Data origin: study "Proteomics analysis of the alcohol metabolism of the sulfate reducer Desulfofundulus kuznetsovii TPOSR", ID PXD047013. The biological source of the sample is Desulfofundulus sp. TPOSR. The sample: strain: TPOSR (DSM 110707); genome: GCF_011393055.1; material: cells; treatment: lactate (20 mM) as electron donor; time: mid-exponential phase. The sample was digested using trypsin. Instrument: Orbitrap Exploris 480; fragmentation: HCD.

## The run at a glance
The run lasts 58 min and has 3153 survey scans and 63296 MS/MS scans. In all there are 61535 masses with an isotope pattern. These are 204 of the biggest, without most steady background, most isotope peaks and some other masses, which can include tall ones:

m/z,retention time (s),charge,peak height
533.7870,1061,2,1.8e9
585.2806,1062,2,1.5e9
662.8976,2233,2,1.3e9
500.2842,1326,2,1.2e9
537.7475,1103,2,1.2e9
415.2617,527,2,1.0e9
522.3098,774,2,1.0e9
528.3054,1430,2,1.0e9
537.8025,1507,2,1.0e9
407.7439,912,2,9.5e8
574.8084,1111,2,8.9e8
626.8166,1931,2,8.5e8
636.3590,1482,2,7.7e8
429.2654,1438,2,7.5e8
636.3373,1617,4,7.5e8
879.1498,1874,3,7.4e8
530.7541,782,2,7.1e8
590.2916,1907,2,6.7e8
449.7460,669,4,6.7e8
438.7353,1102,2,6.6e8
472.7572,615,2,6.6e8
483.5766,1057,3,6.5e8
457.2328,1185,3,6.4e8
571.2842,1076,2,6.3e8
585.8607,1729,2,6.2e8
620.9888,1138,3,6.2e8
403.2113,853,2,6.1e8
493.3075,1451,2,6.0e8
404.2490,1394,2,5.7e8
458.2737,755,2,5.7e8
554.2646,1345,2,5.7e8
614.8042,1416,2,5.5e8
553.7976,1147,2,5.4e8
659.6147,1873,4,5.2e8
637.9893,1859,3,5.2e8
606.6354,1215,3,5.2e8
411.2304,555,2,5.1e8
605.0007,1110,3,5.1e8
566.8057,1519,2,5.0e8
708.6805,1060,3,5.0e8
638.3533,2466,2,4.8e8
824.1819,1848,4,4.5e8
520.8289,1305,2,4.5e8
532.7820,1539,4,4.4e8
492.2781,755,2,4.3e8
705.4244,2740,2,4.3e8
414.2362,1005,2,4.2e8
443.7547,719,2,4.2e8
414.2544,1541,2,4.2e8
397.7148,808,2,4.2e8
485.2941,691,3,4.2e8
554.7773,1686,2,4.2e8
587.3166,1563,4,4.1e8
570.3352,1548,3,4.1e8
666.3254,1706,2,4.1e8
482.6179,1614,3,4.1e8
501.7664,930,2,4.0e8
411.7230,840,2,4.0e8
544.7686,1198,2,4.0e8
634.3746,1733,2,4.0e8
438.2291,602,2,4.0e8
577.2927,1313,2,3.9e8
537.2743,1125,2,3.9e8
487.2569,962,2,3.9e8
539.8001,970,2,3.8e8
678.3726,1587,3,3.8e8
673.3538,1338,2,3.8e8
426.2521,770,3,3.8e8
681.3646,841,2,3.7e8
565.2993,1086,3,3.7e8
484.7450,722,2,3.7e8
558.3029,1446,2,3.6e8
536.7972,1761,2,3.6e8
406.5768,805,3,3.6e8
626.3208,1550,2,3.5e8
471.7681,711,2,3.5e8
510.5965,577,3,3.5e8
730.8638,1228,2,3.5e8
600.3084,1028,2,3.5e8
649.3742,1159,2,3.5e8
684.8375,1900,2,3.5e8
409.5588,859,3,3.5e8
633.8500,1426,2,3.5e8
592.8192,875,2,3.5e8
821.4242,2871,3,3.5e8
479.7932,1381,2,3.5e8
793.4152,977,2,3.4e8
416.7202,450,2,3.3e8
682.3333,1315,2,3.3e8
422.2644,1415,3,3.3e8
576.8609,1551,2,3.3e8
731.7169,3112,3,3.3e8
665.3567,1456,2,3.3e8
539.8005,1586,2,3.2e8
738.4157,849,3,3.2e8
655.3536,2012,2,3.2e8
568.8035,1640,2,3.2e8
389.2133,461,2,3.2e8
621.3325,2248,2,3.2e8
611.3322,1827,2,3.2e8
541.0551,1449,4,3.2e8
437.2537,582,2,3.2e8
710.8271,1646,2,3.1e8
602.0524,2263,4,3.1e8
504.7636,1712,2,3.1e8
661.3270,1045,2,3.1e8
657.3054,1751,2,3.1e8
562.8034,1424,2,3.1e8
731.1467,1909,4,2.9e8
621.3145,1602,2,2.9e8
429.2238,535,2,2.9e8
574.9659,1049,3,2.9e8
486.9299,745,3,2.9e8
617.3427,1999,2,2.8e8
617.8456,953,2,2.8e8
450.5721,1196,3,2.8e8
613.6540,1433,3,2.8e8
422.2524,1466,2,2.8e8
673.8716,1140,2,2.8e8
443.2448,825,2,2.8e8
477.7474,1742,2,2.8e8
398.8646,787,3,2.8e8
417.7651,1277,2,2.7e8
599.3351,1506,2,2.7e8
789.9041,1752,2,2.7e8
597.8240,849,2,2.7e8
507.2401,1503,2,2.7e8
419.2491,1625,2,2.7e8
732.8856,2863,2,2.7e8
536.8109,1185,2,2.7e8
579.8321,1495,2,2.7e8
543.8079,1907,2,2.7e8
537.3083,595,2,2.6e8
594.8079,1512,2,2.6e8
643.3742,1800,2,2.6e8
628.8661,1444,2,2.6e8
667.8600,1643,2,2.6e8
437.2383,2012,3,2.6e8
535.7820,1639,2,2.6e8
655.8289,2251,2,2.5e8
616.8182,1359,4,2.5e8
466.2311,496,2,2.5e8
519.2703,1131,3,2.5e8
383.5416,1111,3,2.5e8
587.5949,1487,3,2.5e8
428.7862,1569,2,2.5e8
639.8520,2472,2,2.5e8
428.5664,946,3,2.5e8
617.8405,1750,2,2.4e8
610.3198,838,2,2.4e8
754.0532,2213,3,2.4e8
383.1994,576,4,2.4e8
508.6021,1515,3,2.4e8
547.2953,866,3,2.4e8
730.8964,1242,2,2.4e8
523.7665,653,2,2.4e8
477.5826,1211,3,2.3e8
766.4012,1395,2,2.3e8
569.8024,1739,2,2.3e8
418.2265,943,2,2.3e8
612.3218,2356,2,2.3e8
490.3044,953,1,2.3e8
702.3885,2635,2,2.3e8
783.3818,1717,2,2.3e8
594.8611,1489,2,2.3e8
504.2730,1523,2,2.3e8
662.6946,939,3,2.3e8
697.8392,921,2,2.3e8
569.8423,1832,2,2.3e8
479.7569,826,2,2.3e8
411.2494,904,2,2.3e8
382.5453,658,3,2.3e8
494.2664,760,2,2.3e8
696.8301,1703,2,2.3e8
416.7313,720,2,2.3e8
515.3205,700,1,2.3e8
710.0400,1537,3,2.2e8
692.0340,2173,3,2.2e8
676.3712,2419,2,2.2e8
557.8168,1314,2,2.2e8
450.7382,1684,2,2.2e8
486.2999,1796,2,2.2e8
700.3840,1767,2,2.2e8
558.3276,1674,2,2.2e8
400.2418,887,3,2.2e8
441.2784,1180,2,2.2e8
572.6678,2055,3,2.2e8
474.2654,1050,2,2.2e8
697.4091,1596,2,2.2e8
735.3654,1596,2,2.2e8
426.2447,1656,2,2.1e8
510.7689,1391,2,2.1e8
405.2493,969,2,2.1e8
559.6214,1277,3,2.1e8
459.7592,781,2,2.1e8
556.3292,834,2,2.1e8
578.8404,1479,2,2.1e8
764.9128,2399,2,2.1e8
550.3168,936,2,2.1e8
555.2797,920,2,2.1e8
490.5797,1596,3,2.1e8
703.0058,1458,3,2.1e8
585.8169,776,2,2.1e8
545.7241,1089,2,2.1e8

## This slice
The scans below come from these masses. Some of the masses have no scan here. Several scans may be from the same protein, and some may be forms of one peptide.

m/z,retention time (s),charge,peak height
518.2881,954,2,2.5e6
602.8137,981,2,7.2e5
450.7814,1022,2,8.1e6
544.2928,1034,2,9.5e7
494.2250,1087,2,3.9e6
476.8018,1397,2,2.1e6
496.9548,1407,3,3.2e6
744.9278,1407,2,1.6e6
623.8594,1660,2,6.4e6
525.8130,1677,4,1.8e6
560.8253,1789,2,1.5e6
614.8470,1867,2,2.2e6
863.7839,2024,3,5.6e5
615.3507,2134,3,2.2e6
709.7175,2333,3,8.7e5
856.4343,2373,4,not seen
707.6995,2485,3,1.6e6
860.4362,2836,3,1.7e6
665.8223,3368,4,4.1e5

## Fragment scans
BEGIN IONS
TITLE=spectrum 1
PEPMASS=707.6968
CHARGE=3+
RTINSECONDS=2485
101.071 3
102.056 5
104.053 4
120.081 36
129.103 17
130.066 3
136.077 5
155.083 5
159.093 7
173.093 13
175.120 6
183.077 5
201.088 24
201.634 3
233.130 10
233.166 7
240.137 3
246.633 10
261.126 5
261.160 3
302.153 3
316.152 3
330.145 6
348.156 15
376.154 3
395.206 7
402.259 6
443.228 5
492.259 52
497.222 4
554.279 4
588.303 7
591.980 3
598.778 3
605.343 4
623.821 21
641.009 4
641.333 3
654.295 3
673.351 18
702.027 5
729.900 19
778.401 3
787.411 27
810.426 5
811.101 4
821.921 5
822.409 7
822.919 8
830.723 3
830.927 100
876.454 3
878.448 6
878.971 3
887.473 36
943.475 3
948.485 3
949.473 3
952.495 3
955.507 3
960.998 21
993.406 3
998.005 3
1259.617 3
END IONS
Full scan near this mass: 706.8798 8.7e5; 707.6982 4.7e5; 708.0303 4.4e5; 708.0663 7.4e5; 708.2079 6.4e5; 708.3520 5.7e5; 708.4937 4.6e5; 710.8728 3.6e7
Proposed sequence: EAFLSDIVAHYSSLADRAR [secure]
Peak identities: 102.056 a1, 120.081 immonium F, 136.077 immonium Y, 173.093 a2, 175.120 y1, 183.077 b2-H2O, 201.088 b2, 201.634 y3 2+, 233.166 internal FL-CO, 261.160 internal FL, 316.152 internal LSD, 330.145 b3-H2O, 348.156 b3, 402.259 y3, 443.228 b4-H2O, 588.303 y10 2+, 591.980 y16 3+, 623.821 b11 2+, 641.009 y17 3+, 673.351 y12 2+, 702.027 precursor-NH3 3+, 729.900 y13 2+, 778.401 y14-H2O 2+, 787.411 y14 2+, 821.921 y15-H2O 2+, 822.409 y15-NH3 2+, 830.927 y15 2+, 887.473 y16 2+, 952.495 y17-NH3 2+, 960.998 y17 2+

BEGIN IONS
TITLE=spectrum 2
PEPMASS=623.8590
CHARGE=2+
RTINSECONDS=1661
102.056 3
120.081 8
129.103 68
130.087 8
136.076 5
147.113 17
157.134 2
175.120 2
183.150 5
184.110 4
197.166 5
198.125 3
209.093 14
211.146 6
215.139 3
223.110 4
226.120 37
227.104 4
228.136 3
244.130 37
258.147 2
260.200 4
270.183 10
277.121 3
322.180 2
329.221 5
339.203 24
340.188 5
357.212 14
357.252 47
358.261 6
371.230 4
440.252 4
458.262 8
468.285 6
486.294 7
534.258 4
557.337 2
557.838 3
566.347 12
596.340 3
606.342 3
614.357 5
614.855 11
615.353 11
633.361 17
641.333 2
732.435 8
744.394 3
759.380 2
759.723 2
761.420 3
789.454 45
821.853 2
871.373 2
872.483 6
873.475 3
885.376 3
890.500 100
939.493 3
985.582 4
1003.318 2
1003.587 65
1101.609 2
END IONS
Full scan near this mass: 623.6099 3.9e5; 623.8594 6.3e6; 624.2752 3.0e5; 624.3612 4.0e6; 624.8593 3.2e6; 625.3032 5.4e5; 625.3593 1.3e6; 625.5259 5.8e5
Proposed sequence: DKLTGVFEPLK [secure]
Peak identities: 102.056 immonium E, 120.081 immonium F, 129.103 y1-H2O, 130.087 y1-NH3, 147.113 y1, 183.150 internal PL-CO, 211.146 internal PL, 215.139 internal LT, 226.120 b2-H2O, 227.104 b2-NH3, 244.130 b2, 258.147 b5 2+, 260.200 y2, 277.121 internal FE, 329.221 a3, 339.203 b3-H2O, 340.188 b3-NH3, 357.212 b3, 357.252 y3, 371.230 internal LTGV, 440.252 b4-H2O, 458.262 b4, 468.285 y4-H2O, 486.294 y4, 557.337 y10-H2O 2+, 557.838 y10-NH3 2+, 566.347 y10 2+, 596.340 b6-H2O, 614.357 b6, 614.855 precursor-H2O 2+, 615.353 precursor-NH3 2+, 633.361 y5, 732.435 y6, 744.394 b7-NH3, 761.420 b7, 789.454 y7, 872.483 y8-H2O, 873.475 y8-NH3, 890.500 y8, 985.582 y9-H2O, 1003.587 y9

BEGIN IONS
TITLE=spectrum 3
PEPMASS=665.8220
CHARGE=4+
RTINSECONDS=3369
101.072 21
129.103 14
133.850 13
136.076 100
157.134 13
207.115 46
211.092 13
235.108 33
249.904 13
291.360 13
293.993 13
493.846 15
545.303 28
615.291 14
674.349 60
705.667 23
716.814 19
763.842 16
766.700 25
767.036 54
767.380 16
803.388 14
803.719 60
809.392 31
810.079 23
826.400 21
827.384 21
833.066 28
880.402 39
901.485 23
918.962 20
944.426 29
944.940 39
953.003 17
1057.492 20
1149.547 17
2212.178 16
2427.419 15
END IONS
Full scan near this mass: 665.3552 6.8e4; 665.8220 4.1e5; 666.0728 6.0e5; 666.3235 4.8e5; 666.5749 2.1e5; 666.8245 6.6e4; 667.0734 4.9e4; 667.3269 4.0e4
Proposed sequence: YAQALYDLAEAQGLVDQVEQELR, carrying a potassium ion in place of a proton (+37.956 Da) at an undetermined site [uncertain]
Peak identities: 101.072 immonium Q, 136.076 immonium Y, 207.115 a2, 235.108 b2, 545.303 y4, 674.349 y5, 826.400 y14 2+, 901.485 y7, 1057.492 y18 2+, 1149.547 y20 2+

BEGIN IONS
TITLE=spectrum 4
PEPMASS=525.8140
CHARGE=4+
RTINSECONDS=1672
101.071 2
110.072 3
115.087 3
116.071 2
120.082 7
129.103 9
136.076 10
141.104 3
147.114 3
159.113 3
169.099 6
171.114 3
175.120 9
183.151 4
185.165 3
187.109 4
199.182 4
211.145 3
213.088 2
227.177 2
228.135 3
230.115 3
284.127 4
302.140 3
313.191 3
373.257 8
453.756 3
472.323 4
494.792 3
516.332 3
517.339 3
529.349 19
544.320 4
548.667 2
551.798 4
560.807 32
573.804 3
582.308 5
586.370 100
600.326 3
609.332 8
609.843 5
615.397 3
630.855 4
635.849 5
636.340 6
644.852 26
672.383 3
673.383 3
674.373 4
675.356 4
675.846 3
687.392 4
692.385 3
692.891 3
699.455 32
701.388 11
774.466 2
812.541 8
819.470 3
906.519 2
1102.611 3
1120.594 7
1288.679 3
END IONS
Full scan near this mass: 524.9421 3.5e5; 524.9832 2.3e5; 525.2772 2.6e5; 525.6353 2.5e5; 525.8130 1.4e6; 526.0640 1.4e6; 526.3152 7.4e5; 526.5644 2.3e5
Proposed sequence: KKVQTAYSVDPALIGGVVVR [secure]
Peak identities: 101.071 immonium Q, 129.103 b2 2+, 136.076 immonium Y, 141.104 internal PA-CO, 159.113 internal SV-CO, 169.099 internal PA, 171.114 internal IG, 175.120 y1, 187.109 internal SV, 199.182 internal LI-CO, 213.088 internal DP, 227.177 internal LI, 228.135 internal VQ, 230.115 internal QT, 284.127 internal DPA, 313.191 internal GGVV, 373.257 y3, 453.756 b8 2+, 472.323 y4, 529.349 y5, 551.798 b10-H2O 2+, 560.807 b10 2+, 586.370 y6, 600.326 b11-H2O 2+, 609.332 b11 2+, 635.849 b12-H2O 2+, 636.340 b12-NH3 2+, 644.852 b12 2+, 692.385 b13-H2O 2+, 692.891 b13-H2O 2+ iso1, 699.455 y7, 701.388 b13 2+, 812.541 y8, 819.470 b7, 906.519 b8, 1102.611 b10-H2O, 1120.594 b10, 1288.679 b12

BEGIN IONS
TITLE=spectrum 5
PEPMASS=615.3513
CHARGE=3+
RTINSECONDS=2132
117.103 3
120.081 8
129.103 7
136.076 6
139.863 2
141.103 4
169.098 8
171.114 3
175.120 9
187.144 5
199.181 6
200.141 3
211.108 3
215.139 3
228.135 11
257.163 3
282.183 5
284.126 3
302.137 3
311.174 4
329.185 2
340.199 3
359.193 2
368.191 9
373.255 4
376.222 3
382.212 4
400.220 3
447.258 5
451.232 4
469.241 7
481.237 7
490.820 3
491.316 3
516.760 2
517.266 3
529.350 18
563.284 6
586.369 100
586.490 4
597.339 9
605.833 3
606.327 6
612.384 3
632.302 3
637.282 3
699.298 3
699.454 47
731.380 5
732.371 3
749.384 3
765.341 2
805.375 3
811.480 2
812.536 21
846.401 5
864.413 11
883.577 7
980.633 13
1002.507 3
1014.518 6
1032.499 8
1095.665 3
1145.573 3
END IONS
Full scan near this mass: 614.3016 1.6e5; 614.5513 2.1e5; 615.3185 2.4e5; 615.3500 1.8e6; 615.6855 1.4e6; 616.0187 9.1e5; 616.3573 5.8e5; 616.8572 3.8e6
Relative to scan 4, this peptide measures about 256.19 Da lighter. Shared peaks include that scan's y1, y3, y5, y6, y7 and y8. Shifted by that mass: scan 4's b7 to 563.284 (b5 here), b10 to 864.413 (b8 here), b12 to 1032.499 (b10 here).
Proposed sequence: VQTAYSVDPALIGGVVVR [secure]
Peak identities: 136.076 immonium Y, 141.103 internal PA-CO, 169.098 internal PA, 171.114 internal IG, 175.120 y1, 200.141 a2, 211.108 b2-NH3, 228.135 b2, 257.163 y2-NH3, 282.183 internal PAL, 284.126 internal DPA, 302.137 internal SVD, 311.174 b3-H2O, 329.185 b3, 373.255 y3, 382.212 b4-H2O, 400.220 b4, 490.820 y10 2+, 529.350 y5, 563.284 b5, 586.369 y6, 632.302 b6-H2O, 699.454 y7, 731.380 b7-H2O, 749.384 b7, 812.536 y8, 846.401 b8-H2O, 864.413 b8, 883.577 y9, 980.633 y10, 1032.499 b10, 1095.665 y11, 1145.573 b11

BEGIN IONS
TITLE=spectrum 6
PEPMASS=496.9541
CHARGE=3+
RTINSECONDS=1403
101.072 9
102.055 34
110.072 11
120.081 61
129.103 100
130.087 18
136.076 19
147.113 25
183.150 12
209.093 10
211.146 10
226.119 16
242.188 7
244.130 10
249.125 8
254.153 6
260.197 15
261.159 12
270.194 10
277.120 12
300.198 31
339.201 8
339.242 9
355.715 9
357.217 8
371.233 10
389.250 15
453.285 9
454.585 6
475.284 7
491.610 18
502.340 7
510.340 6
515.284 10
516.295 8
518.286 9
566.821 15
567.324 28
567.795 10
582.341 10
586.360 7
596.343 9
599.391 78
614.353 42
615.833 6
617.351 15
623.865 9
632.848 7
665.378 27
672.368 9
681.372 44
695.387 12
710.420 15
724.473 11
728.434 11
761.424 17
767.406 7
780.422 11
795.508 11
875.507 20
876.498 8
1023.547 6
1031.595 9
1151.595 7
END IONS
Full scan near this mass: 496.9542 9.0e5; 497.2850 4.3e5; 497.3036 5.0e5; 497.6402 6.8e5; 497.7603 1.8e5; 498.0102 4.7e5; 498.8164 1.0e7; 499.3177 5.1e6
Relative to scan 2, this peptide measures about 242.14 Da heavier. Shared peaks include that scan's b2, b3, b6, b7 and y1. Shifted by that mass: that scan's y2 to 502.340 (y4 here), y3 to 599.391 (y5 here), y4 to 728.434 (y6 here), y5 to 875.507 (y7 here), y7 to 1031.595 (y9 here).
Proposed sequence: DKLTGVFEPLKNK [secure]
Peak identities: 102.055 immonium E, 120.081 immonium F, 129.103 y1-H2O, 130.087 y1-NH3, 147.113 y1, 183.150 internal PL-CO, 211.146 internal PL, 226.119 b2-H2O, 242.188 internal KL, 244.130 b2, 249.125 internal FE-CO, 261.159 y2, 277.120 internal FE, 300.198 y5 2+, 339.201 b3-H2O, 339.242 internal PLK, 355.715 y6-H2O 2+, 357.217 b3, 371.233 internal LTGV, 389.250 y3, 453.285 internal PLKN, 502.340 y4, 515.284 b5, 516.295 y9 2+, 566.821 y10 2+, 586.360 a6, 596.343 b6-H2O, 599.391 y5, 614.353 b6, 710.420 y6-H2O, 728.434 y6, 761.424 b7, 875.507 y7, 1031.595 y9

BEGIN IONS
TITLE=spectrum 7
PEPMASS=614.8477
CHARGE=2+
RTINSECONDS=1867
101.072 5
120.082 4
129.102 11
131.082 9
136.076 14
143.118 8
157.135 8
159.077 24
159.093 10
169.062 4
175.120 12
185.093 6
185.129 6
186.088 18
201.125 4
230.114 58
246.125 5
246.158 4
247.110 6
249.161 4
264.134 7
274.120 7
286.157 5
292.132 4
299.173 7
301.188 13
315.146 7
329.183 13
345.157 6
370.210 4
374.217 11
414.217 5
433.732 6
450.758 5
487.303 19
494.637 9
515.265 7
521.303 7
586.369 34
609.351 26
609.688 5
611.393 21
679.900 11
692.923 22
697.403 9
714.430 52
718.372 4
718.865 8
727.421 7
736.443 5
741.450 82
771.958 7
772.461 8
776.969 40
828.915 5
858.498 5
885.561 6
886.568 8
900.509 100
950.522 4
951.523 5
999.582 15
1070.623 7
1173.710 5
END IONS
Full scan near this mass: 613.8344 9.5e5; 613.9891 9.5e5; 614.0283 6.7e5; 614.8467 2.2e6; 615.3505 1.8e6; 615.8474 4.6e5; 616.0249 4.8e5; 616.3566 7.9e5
Proposed sequence: SAAVWQVIQAR [secure]
Peak identities: 101.072 immonium Q, 131.082 a2, 159.077 b2, 159.093 immonium W, 175.120 y1, 230.114 b3, 246.158 y2, 286.157 internal VW, 301.188 a4, 315.146 internal WQ, 329.183 b4, 374.217 y3, 414.217 internal VWQ, 450.758 y7 2+, 487.303 y4, 515.265 b5, 586.369 y5, 697.403 y6-NH3, 714.430 y6, 900.509 y7, 999.582 y8, 1070.623 y9

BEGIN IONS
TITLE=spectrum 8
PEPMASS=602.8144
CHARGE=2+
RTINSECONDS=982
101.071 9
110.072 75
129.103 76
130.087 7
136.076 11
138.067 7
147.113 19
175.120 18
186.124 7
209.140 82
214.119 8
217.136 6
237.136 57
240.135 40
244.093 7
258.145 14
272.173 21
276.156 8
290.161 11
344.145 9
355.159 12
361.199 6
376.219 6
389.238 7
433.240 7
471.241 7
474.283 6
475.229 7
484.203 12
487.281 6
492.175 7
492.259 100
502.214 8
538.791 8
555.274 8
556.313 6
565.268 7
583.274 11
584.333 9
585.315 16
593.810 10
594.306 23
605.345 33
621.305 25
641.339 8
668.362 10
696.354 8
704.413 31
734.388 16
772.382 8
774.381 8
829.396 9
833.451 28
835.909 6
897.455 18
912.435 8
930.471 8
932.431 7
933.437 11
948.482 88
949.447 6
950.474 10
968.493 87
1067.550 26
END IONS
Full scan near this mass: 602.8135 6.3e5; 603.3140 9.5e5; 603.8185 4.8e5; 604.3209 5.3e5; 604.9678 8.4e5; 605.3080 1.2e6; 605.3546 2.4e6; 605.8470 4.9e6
Proposed sequence: HVAYLGMGTQK [secure]
Peak identities: 101.071 immonium Q, 110.072 immonium H, 129.103 y1-H2O, 130.087 y1-NH3, 136.076 immonium Y, 147.113 y1, 209.140 a2, 237.136 b2, 258.145 y2-NH3, 290.161 b3-H2O, 376.219 y3, 433.240 y4, 471.241 b4, 593.810 precursor-H2O 2+, 594.306 precursor-NH3 2+, 621.305 y6, 641.339 b6, 734.388 y7, 772.382 b7, 829.396 b8, 897.455 y8, 912.435 b9-H2O, 950.474 y9-H2O, 968.493 y9, 1067.550 y10

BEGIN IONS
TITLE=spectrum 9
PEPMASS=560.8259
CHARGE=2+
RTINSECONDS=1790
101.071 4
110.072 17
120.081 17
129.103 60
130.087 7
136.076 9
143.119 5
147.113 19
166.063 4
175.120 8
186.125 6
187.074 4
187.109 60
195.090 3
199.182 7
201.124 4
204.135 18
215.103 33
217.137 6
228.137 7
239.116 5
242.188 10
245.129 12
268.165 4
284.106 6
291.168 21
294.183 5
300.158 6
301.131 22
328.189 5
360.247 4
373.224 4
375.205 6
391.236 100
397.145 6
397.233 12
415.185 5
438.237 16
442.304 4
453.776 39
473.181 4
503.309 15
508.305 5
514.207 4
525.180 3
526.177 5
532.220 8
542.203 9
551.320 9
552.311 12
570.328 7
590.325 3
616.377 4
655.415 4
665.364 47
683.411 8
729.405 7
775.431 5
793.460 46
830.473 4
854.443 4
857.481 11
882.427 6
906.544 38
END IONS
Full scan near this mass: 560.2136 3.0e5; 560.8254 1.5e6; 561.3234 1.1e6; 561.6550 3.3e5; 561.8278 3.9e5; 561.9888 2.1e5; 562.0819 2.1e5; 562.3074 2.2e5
Proposed sequence: DVLKNIFSGK [secure]
Peak identities: 120.081 immonium F, 129.103 y1-H2O, 130.087 y1-NH3, 147.113 y1, 186.125 y2-H2O, 187.109 a2, 204.135 y2, 215.103 b2, 228.137 internal NI, 242.188 internal LK, 291.168 y3, 328.189 b3, 375.205 internal NIF, 397.233 y7 2+, 438.237 y4, 453.776 y8 2+, 503.309 y9 2+, 551.320 y5, 552.311 precursor-NH3 2+, 570.328 b5, 655.415 a6, 665.364 y6, 683.411 b6, 793.460 y7, 830.473 b7, 906.544 y8

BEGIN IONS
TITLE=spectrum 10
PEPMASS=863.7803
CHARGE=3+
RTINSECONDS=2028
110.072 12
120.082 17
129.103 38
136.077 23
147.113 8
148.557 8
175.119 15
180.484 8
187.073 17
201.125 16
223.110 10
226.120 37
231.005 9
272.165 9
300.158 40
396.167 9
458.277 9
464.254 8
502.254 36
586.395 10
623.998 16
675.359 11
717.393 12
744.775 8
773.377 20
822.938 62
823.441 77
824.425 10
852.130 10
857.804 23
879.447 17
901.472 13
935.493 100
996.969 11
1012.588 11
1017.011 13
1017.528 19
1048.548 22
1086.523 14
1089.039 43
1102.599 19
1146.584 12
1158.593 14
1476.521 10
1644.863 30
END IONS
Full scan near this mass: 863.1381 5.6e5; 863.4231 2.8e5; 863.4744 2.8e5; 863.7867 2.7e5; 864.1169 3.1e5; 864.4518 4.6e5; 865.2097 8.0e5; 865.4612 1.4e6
Proposed sequence: EGLISGYPQPDGTLIFKGEEPVSR [probable]
Peak identities: 120.082 immonium F, 136.077 immonium Y, 175.119 y1, 187.073 b2, 201.125 internal IS, 226.120 internal PQ, 272.165 a3, 300.158 b3, 458.277 y4, 773.377 y7, 822.938 y15 2+, 823.441 y15 2+ iso1, 901.472 y8, 935.493 y17 2+, 1017.011 y18 2+, 1048.548 y9, 1089.039 y20 2+, 1644.863 y15

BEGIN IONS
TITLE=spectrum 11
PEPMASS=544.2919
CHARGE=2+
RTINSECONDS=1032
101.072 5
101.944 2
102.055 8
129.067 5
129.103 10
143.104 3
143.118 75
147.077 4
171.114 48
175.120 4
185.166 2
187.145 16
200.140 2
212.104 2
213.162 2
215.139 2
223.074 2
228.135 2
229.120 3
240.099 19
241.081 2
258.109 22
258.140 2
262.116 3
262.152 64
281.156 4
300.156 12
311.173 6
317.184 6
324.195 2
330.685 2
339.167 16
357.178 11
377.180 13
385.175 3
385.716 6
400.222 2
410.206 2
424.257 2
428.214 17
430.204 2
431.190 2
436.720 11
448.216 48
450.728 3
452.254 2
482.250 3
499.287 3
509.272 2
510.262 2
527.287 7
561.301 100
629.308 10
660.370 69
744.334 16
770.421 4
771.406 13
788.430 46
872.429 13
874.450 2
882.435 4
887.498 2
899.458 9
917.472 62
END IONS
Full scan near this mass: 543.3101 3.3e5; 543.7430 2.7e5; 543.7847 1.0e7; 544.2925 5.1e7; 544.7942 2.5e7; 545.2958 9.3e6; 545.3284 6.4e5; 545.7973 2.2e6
Proposed sequence: unassigned

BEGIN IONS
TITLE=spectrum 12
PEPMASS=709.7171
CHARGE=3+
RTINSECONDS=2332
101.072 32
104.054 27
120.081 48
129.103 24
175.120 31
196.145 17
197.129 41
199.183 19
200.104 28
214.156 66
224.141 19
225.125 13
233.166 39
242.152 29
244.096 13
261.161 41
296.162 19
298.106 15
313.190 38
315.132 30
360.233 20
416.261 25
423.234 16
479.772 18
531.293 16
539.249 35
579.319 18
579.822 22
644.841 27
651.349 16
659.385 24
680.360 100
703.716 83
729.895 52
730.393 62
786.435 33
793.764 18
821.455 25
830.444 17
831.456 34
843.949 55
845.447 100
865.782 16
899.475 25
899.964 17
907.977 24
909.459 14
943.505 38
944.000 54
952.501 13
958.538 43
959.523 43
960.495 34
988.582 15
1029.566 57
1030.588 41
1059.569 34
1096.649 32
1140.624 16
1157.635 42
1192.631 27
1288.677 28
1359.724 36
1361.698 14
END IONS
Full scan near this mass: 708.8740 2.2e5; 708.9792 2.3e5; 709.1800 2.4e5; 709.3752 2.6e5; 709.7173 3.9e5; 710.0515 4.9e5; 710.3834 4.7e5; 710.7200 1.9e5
Proposed sequence: QLAQDLVAMQALGEKDLAGR [secure]
Peak identities: 101.072 a1, 104.054 immonium M, 175.120 y1, 200.104 internal AQ, 214.156 a2, 224.141 b2-H2O, 225.125 b2-NH3, 242.152 b2, 244.096 internal QD, 296.162 b3-NH3, 313.190 b3, 315.132 internal AQD, 416.261 y4, 423.234 y8 2+, 479.772 y9 2+, 531.293 y5, 539.249 b5-NH3, 579.319 y11 2+, 579.822 y11 2+ iso1, 644.841 y12 2+, 651.349 b6-H2O, 659.385 y6, 680.360 y13 2+, 703.716 precursor-H2O 3+, 729.895 y14 2+, 730.393 y14 2+ iso1, 786.435 y15 2+, 821.455 b8-H2O, 843.949 y16 2+, 845.447 y8, 899.475 y17-NH3 2+, 907.977 y17 2+, 943.505 y18 2+, 944.000 y18 2+ iso1, 952.501 b9-H2O, 958.538 y9, 1029.566 y10, 1140.624 y11-NH3, 1157.635 y11, 1288.677 y12, 1359.724 y13

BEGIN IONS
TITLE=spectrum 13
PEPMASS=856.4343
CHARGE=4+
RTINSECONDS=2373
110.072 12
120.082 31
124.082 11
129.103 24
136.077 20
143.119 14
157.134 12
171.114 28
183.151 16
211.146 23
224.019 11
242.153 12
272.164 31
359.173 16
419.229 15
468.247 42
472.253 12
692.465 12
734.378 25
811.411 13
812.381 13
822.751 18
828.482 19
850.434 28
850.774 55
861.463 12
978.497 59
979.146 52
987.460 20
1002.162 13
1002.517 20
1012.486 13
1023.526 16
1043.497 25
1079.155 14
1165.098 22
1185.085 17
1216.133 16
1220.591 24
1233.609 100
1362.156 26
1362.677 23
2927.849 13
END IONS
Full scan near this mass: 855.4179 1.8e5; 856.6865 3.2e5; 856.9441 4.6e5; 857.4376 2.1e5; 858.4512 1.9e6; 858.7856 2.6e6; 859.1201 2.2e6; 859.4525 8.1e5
Proposed sequence: SAIFAPLEQPGLIILDEEHEPSYKQEESPR [probable]
Peak identities: 110.072 immonium H, 120.082 immonium F, 136.077 immonium Y, 143.119 internal GL-CO, 171.114 internal GL, 183.151 internal PL-CO, 211.146 internal PL, 272.164 b3, 419.229 b4, 468.247 internal PLEQ, 472.253 b5-H2O, 822.751 y21 3+, 978.497 y25 3+, 979.146 b26 3+, 1002.162 y26 3+, 1043.497 y17 2+, 1185.085 y20 2+, 1220.591 y10, 1233.609 y21 2+, 1362.156 y23 2+

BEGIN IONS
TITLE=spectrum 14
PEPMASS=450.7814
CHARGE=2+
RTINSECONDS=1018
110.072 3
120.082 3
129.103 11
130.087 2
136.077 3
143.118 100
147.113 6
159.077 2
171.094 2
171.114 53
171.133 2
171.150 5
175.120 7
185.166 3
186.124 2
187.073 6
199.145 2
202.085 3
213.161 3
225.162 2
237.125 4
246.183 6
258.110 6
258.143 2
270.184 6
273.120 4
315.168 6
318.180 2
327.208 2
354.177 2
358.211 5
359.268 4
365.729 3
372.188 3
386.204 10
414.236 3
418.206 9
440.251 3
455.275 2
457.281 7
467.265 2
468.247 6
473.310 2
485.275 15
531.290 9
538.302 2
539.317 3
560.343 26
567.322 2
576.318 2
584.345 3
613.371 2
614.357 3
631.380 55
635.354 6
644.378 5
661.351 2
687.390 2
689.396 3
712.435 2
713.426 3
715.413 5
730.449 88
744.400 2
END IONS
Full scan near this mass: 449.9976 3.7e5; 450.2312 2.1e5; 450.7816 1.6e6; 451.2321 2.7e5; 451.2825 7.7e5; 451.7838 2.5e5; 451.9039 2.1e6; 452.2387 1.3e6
Proposed sequence: AVVASNLVK [secure]
Peak identities: 129.103 y1-H2O, 130.087 y1-NH3, 143.118 a2, 147.113 y1, 159.077 internal AS, 171.114 b2, 171.150 internal VV-CO, 185.166 internal LV-CO, 199.145 internal VV, 202.085 internal SN, 213.161 internal LV, 246.183 y2, 270.184 b3, 273.120 internal ASN, 315.168 internal SNL, 359.268 y3, 365.729 y7 2+, 372.188 internal VASN, 386.204 internal ASNL, 414.236 internal SNLV, 473.310 y4, 560.343 y5, 613.371 y6-H2O, 614.357 y6-NH3, 631.380 y6, 712.435 y7-H2O, 713.426 y7-NH3, 730.449 y7

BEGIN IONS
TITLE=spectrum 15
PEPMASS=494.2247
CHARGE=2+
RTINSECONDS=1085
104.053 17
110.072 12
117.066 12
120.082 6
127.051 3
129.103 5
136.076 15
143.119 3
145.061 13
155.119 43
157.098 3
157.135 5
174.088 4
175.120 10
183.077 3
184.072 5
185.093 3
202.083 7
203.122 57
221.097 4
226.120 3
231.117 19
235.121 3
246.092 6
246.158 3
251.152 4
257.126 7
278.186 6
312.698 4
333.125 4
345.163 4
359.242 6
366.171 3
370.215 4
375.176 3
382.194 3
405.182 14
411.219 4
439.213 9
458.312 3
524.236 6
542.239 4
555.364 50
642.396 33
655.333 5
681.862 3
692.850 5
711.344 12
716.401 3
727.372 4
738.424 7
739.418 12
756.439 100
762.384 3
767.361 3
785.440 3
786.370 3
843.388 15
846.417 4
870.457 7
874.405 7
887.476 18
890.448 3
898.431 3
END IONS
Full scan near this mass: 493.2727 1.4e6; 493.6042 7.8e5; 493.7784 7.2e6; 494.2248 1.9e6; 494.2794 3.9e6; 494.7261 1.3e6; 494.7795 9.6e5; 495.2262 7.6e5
Proposed sequence: GSGMIHPSMA [secure]
Peak identities: 104.053 immonium M, 110.072 immonium H, 117.066 a2, 127.051 b2-H2O, 145.061 b2, 174.088 a3, 184.072 b3-H2O, 202.083 b3, 221.097 y2, 333.125 b4, 375.176 b8-H2O 2+, 382.194 internal MIH, 405.182 y4, 439.213 internal GMIH, 524.236 y5-H2O, 542.239 y5, 655.333 y6, 767.361 b8, 786.370 y7, 843.388 y8

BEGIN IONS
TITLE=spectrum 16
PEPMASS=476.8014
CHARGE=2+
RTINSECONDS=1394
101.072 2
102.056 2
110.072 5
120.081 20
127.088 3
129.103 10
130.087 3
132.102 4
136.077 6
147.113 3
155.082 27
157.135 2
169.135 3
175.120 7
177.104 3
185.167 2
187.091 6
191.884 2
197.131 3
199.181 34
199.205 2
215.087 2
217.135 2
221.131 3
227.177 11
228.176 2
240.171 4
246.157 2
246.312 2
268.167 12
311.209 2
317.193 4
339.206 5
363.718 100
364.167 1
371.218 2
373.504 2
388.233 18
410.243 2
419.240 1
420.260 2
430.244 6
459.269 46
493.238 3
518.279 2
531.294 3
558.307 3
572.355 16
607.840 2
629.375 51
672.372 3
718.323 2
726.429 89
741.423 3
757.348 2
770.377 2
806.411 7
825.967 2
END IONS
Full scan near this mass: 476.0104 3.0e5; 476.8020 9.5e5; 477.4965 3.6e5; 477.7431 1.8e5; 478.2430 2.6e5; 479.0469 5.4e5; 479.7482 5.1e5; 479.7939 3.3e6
Proposed sequence: ILPGIAAAAR [secure]
Peak identities: 127.088 internal PG-CO, 155.082 internal PG, 175.120 y1, 199.181 a2, 227.177 b2, 246.157 y2, 268.167 internal LPG, 317.193 y3, 339.206 internal PGIA, 363.718 y8 2+, 388.233 y4, 410.243 internal PGIAA, 420.260 y9 2+, 459.269 y5, 572.355 y6, 629.375 y7, 726.429 y8

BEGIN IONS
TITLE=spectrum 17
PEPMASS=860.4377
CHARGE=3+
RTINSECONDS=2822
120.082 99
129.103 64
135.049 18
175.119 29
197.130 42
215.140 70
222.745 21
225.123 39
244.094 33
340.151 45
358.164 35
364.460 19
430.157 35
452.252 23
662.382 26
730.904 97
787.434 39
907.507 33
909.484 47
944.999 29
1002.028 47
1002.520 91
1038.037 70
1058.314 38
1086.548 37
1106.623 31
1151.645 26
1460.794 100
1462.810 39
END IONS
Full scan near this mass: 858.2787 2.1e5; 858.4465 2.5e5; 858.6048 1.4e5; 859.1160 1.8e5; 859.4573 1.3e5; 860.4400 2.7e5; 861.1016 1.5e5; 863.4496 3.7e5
Proposed sequence: ELDFADADQ(+0.98)IPAWAKEAVGVAYAK [favoured]; else ELDFADADQIPAWAKEAVGVAYAK at M+1 [outside chance]
The 1 Da shift has two readings: isotope or deamidation.
Peak identities under the best match: 120.082 immonium F, 129.103 y1-H2O, 215.140 a2, 225.123 b2-H2O, 340.151 b3-H2O, 358.164 b3, 452.252 y4, 730.904 y14 2+, 787.434 y15 2+, 907.507 y9, 909.484 y17 2+, 944.999 y18 2+, 1002.520 y19 2+, 1038.037 y20 2+, 1106.623 y11, 1460.794 y14

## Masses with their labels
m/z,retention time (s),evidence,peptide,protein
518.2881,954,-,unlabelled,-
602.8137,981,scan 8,HVAYLGMGTQK,priA
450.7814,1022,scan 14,AVVASNLVK,argJ
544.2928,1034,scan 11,unlabelled,-
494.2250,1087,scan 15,GSGMIHPSMA,argJ
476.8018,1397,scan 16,ILPGIAAAAR,argJ
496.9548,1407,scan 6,DKLTGVFEPLKNK,DUF2442 domain-containing protein (A0A6N7IQK5)
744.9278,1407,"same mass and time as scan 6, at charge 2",DKLTGVFEPLKNK,DUF2442 domain-containing protein (A0A6N7IQK5)
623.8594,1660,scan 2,DKLTGVFEPLK,DUF2442 domain-containing protein (A0A6N7IQK5)
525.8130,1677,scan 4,KKVQTAYSVDPALIGGVVVR,atpH
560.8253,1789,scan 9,DVLKNIFSGK,atpH
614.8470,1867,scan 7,SAAVWQVIQAR,priA
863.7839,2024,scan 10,EGLISGYPQPDGTLIFKGEEPVSR,SLH domain-containing protein (A0A6N7IPE9)
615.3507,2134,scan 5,VQTAYSVDPALIGGVVVR,atpH
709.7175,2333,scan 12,QLAQDLVAMQALGEKDLAGR,SLH domain-containing protein (A0A6N7IPE9)
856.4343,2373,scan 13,SAIFAPLEQPGLIILDEEHEPSYKQEESPR,priA
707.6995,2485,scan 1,EAFLSDIVAHYSSLADRAR,atpH
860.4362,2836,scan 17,ELDFADADQ(+0.98)IPAWAKEAVGVAYAK (uncertain),SLH domain-containing protein (A0A6N7IPE9)
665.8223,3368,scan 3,YAQALYDLAEAQGLVDQVEQELR with a potassium ion in place of a proton (+37.956 Da); the site is not settled (only a guess),"atpH, if the peptide is right"

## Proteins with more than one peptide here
- Scans 1, 4, 5 and 9: 4 peptides of ATP synthase subunit delta (atpH, A0A1M6HNW3, Desulfofundulus thermosubterraneus). These scans cover residues 60-69, 87-105 and 136-155 of its 180 residues. Scan 3 may belong here too.
- Scans 2 and 6: 2 peptides of DUF2442 domain-containing protein (GFC01_06255, A0A6N7IQK5, Desulfofundulus thermobenzoicus). These scans cover residues 35-47 of its 99 residues.
- Scans 7, 8 and 13: 3 peptides of Replication restart protein PriA (priA, A0A1M6BQB5, Desulfofundulus thermosubterraneus). These scans cover residues 133-143, 305-334 and 486-496 of its 733 residues.
- Scans 10, 12 and 17: 3 peptides of SLH domain-containing protein (GFC01_06525, A0A6N7IPE9, Desulfofundulus thermobenzoicus). These scans cover residues 111-130, 437-460 and 482-505 of its 538 residues.
- Scans 14, 15 and 16: 3 peptides of Arginine biosynthesis bifunctional protein ArgJ (argJ, A0A1M6J1Z7, Desulfofundulus thermosubterraneus). These scans cover residues 129-138, 181-190 and 302-310 of its 404 residues.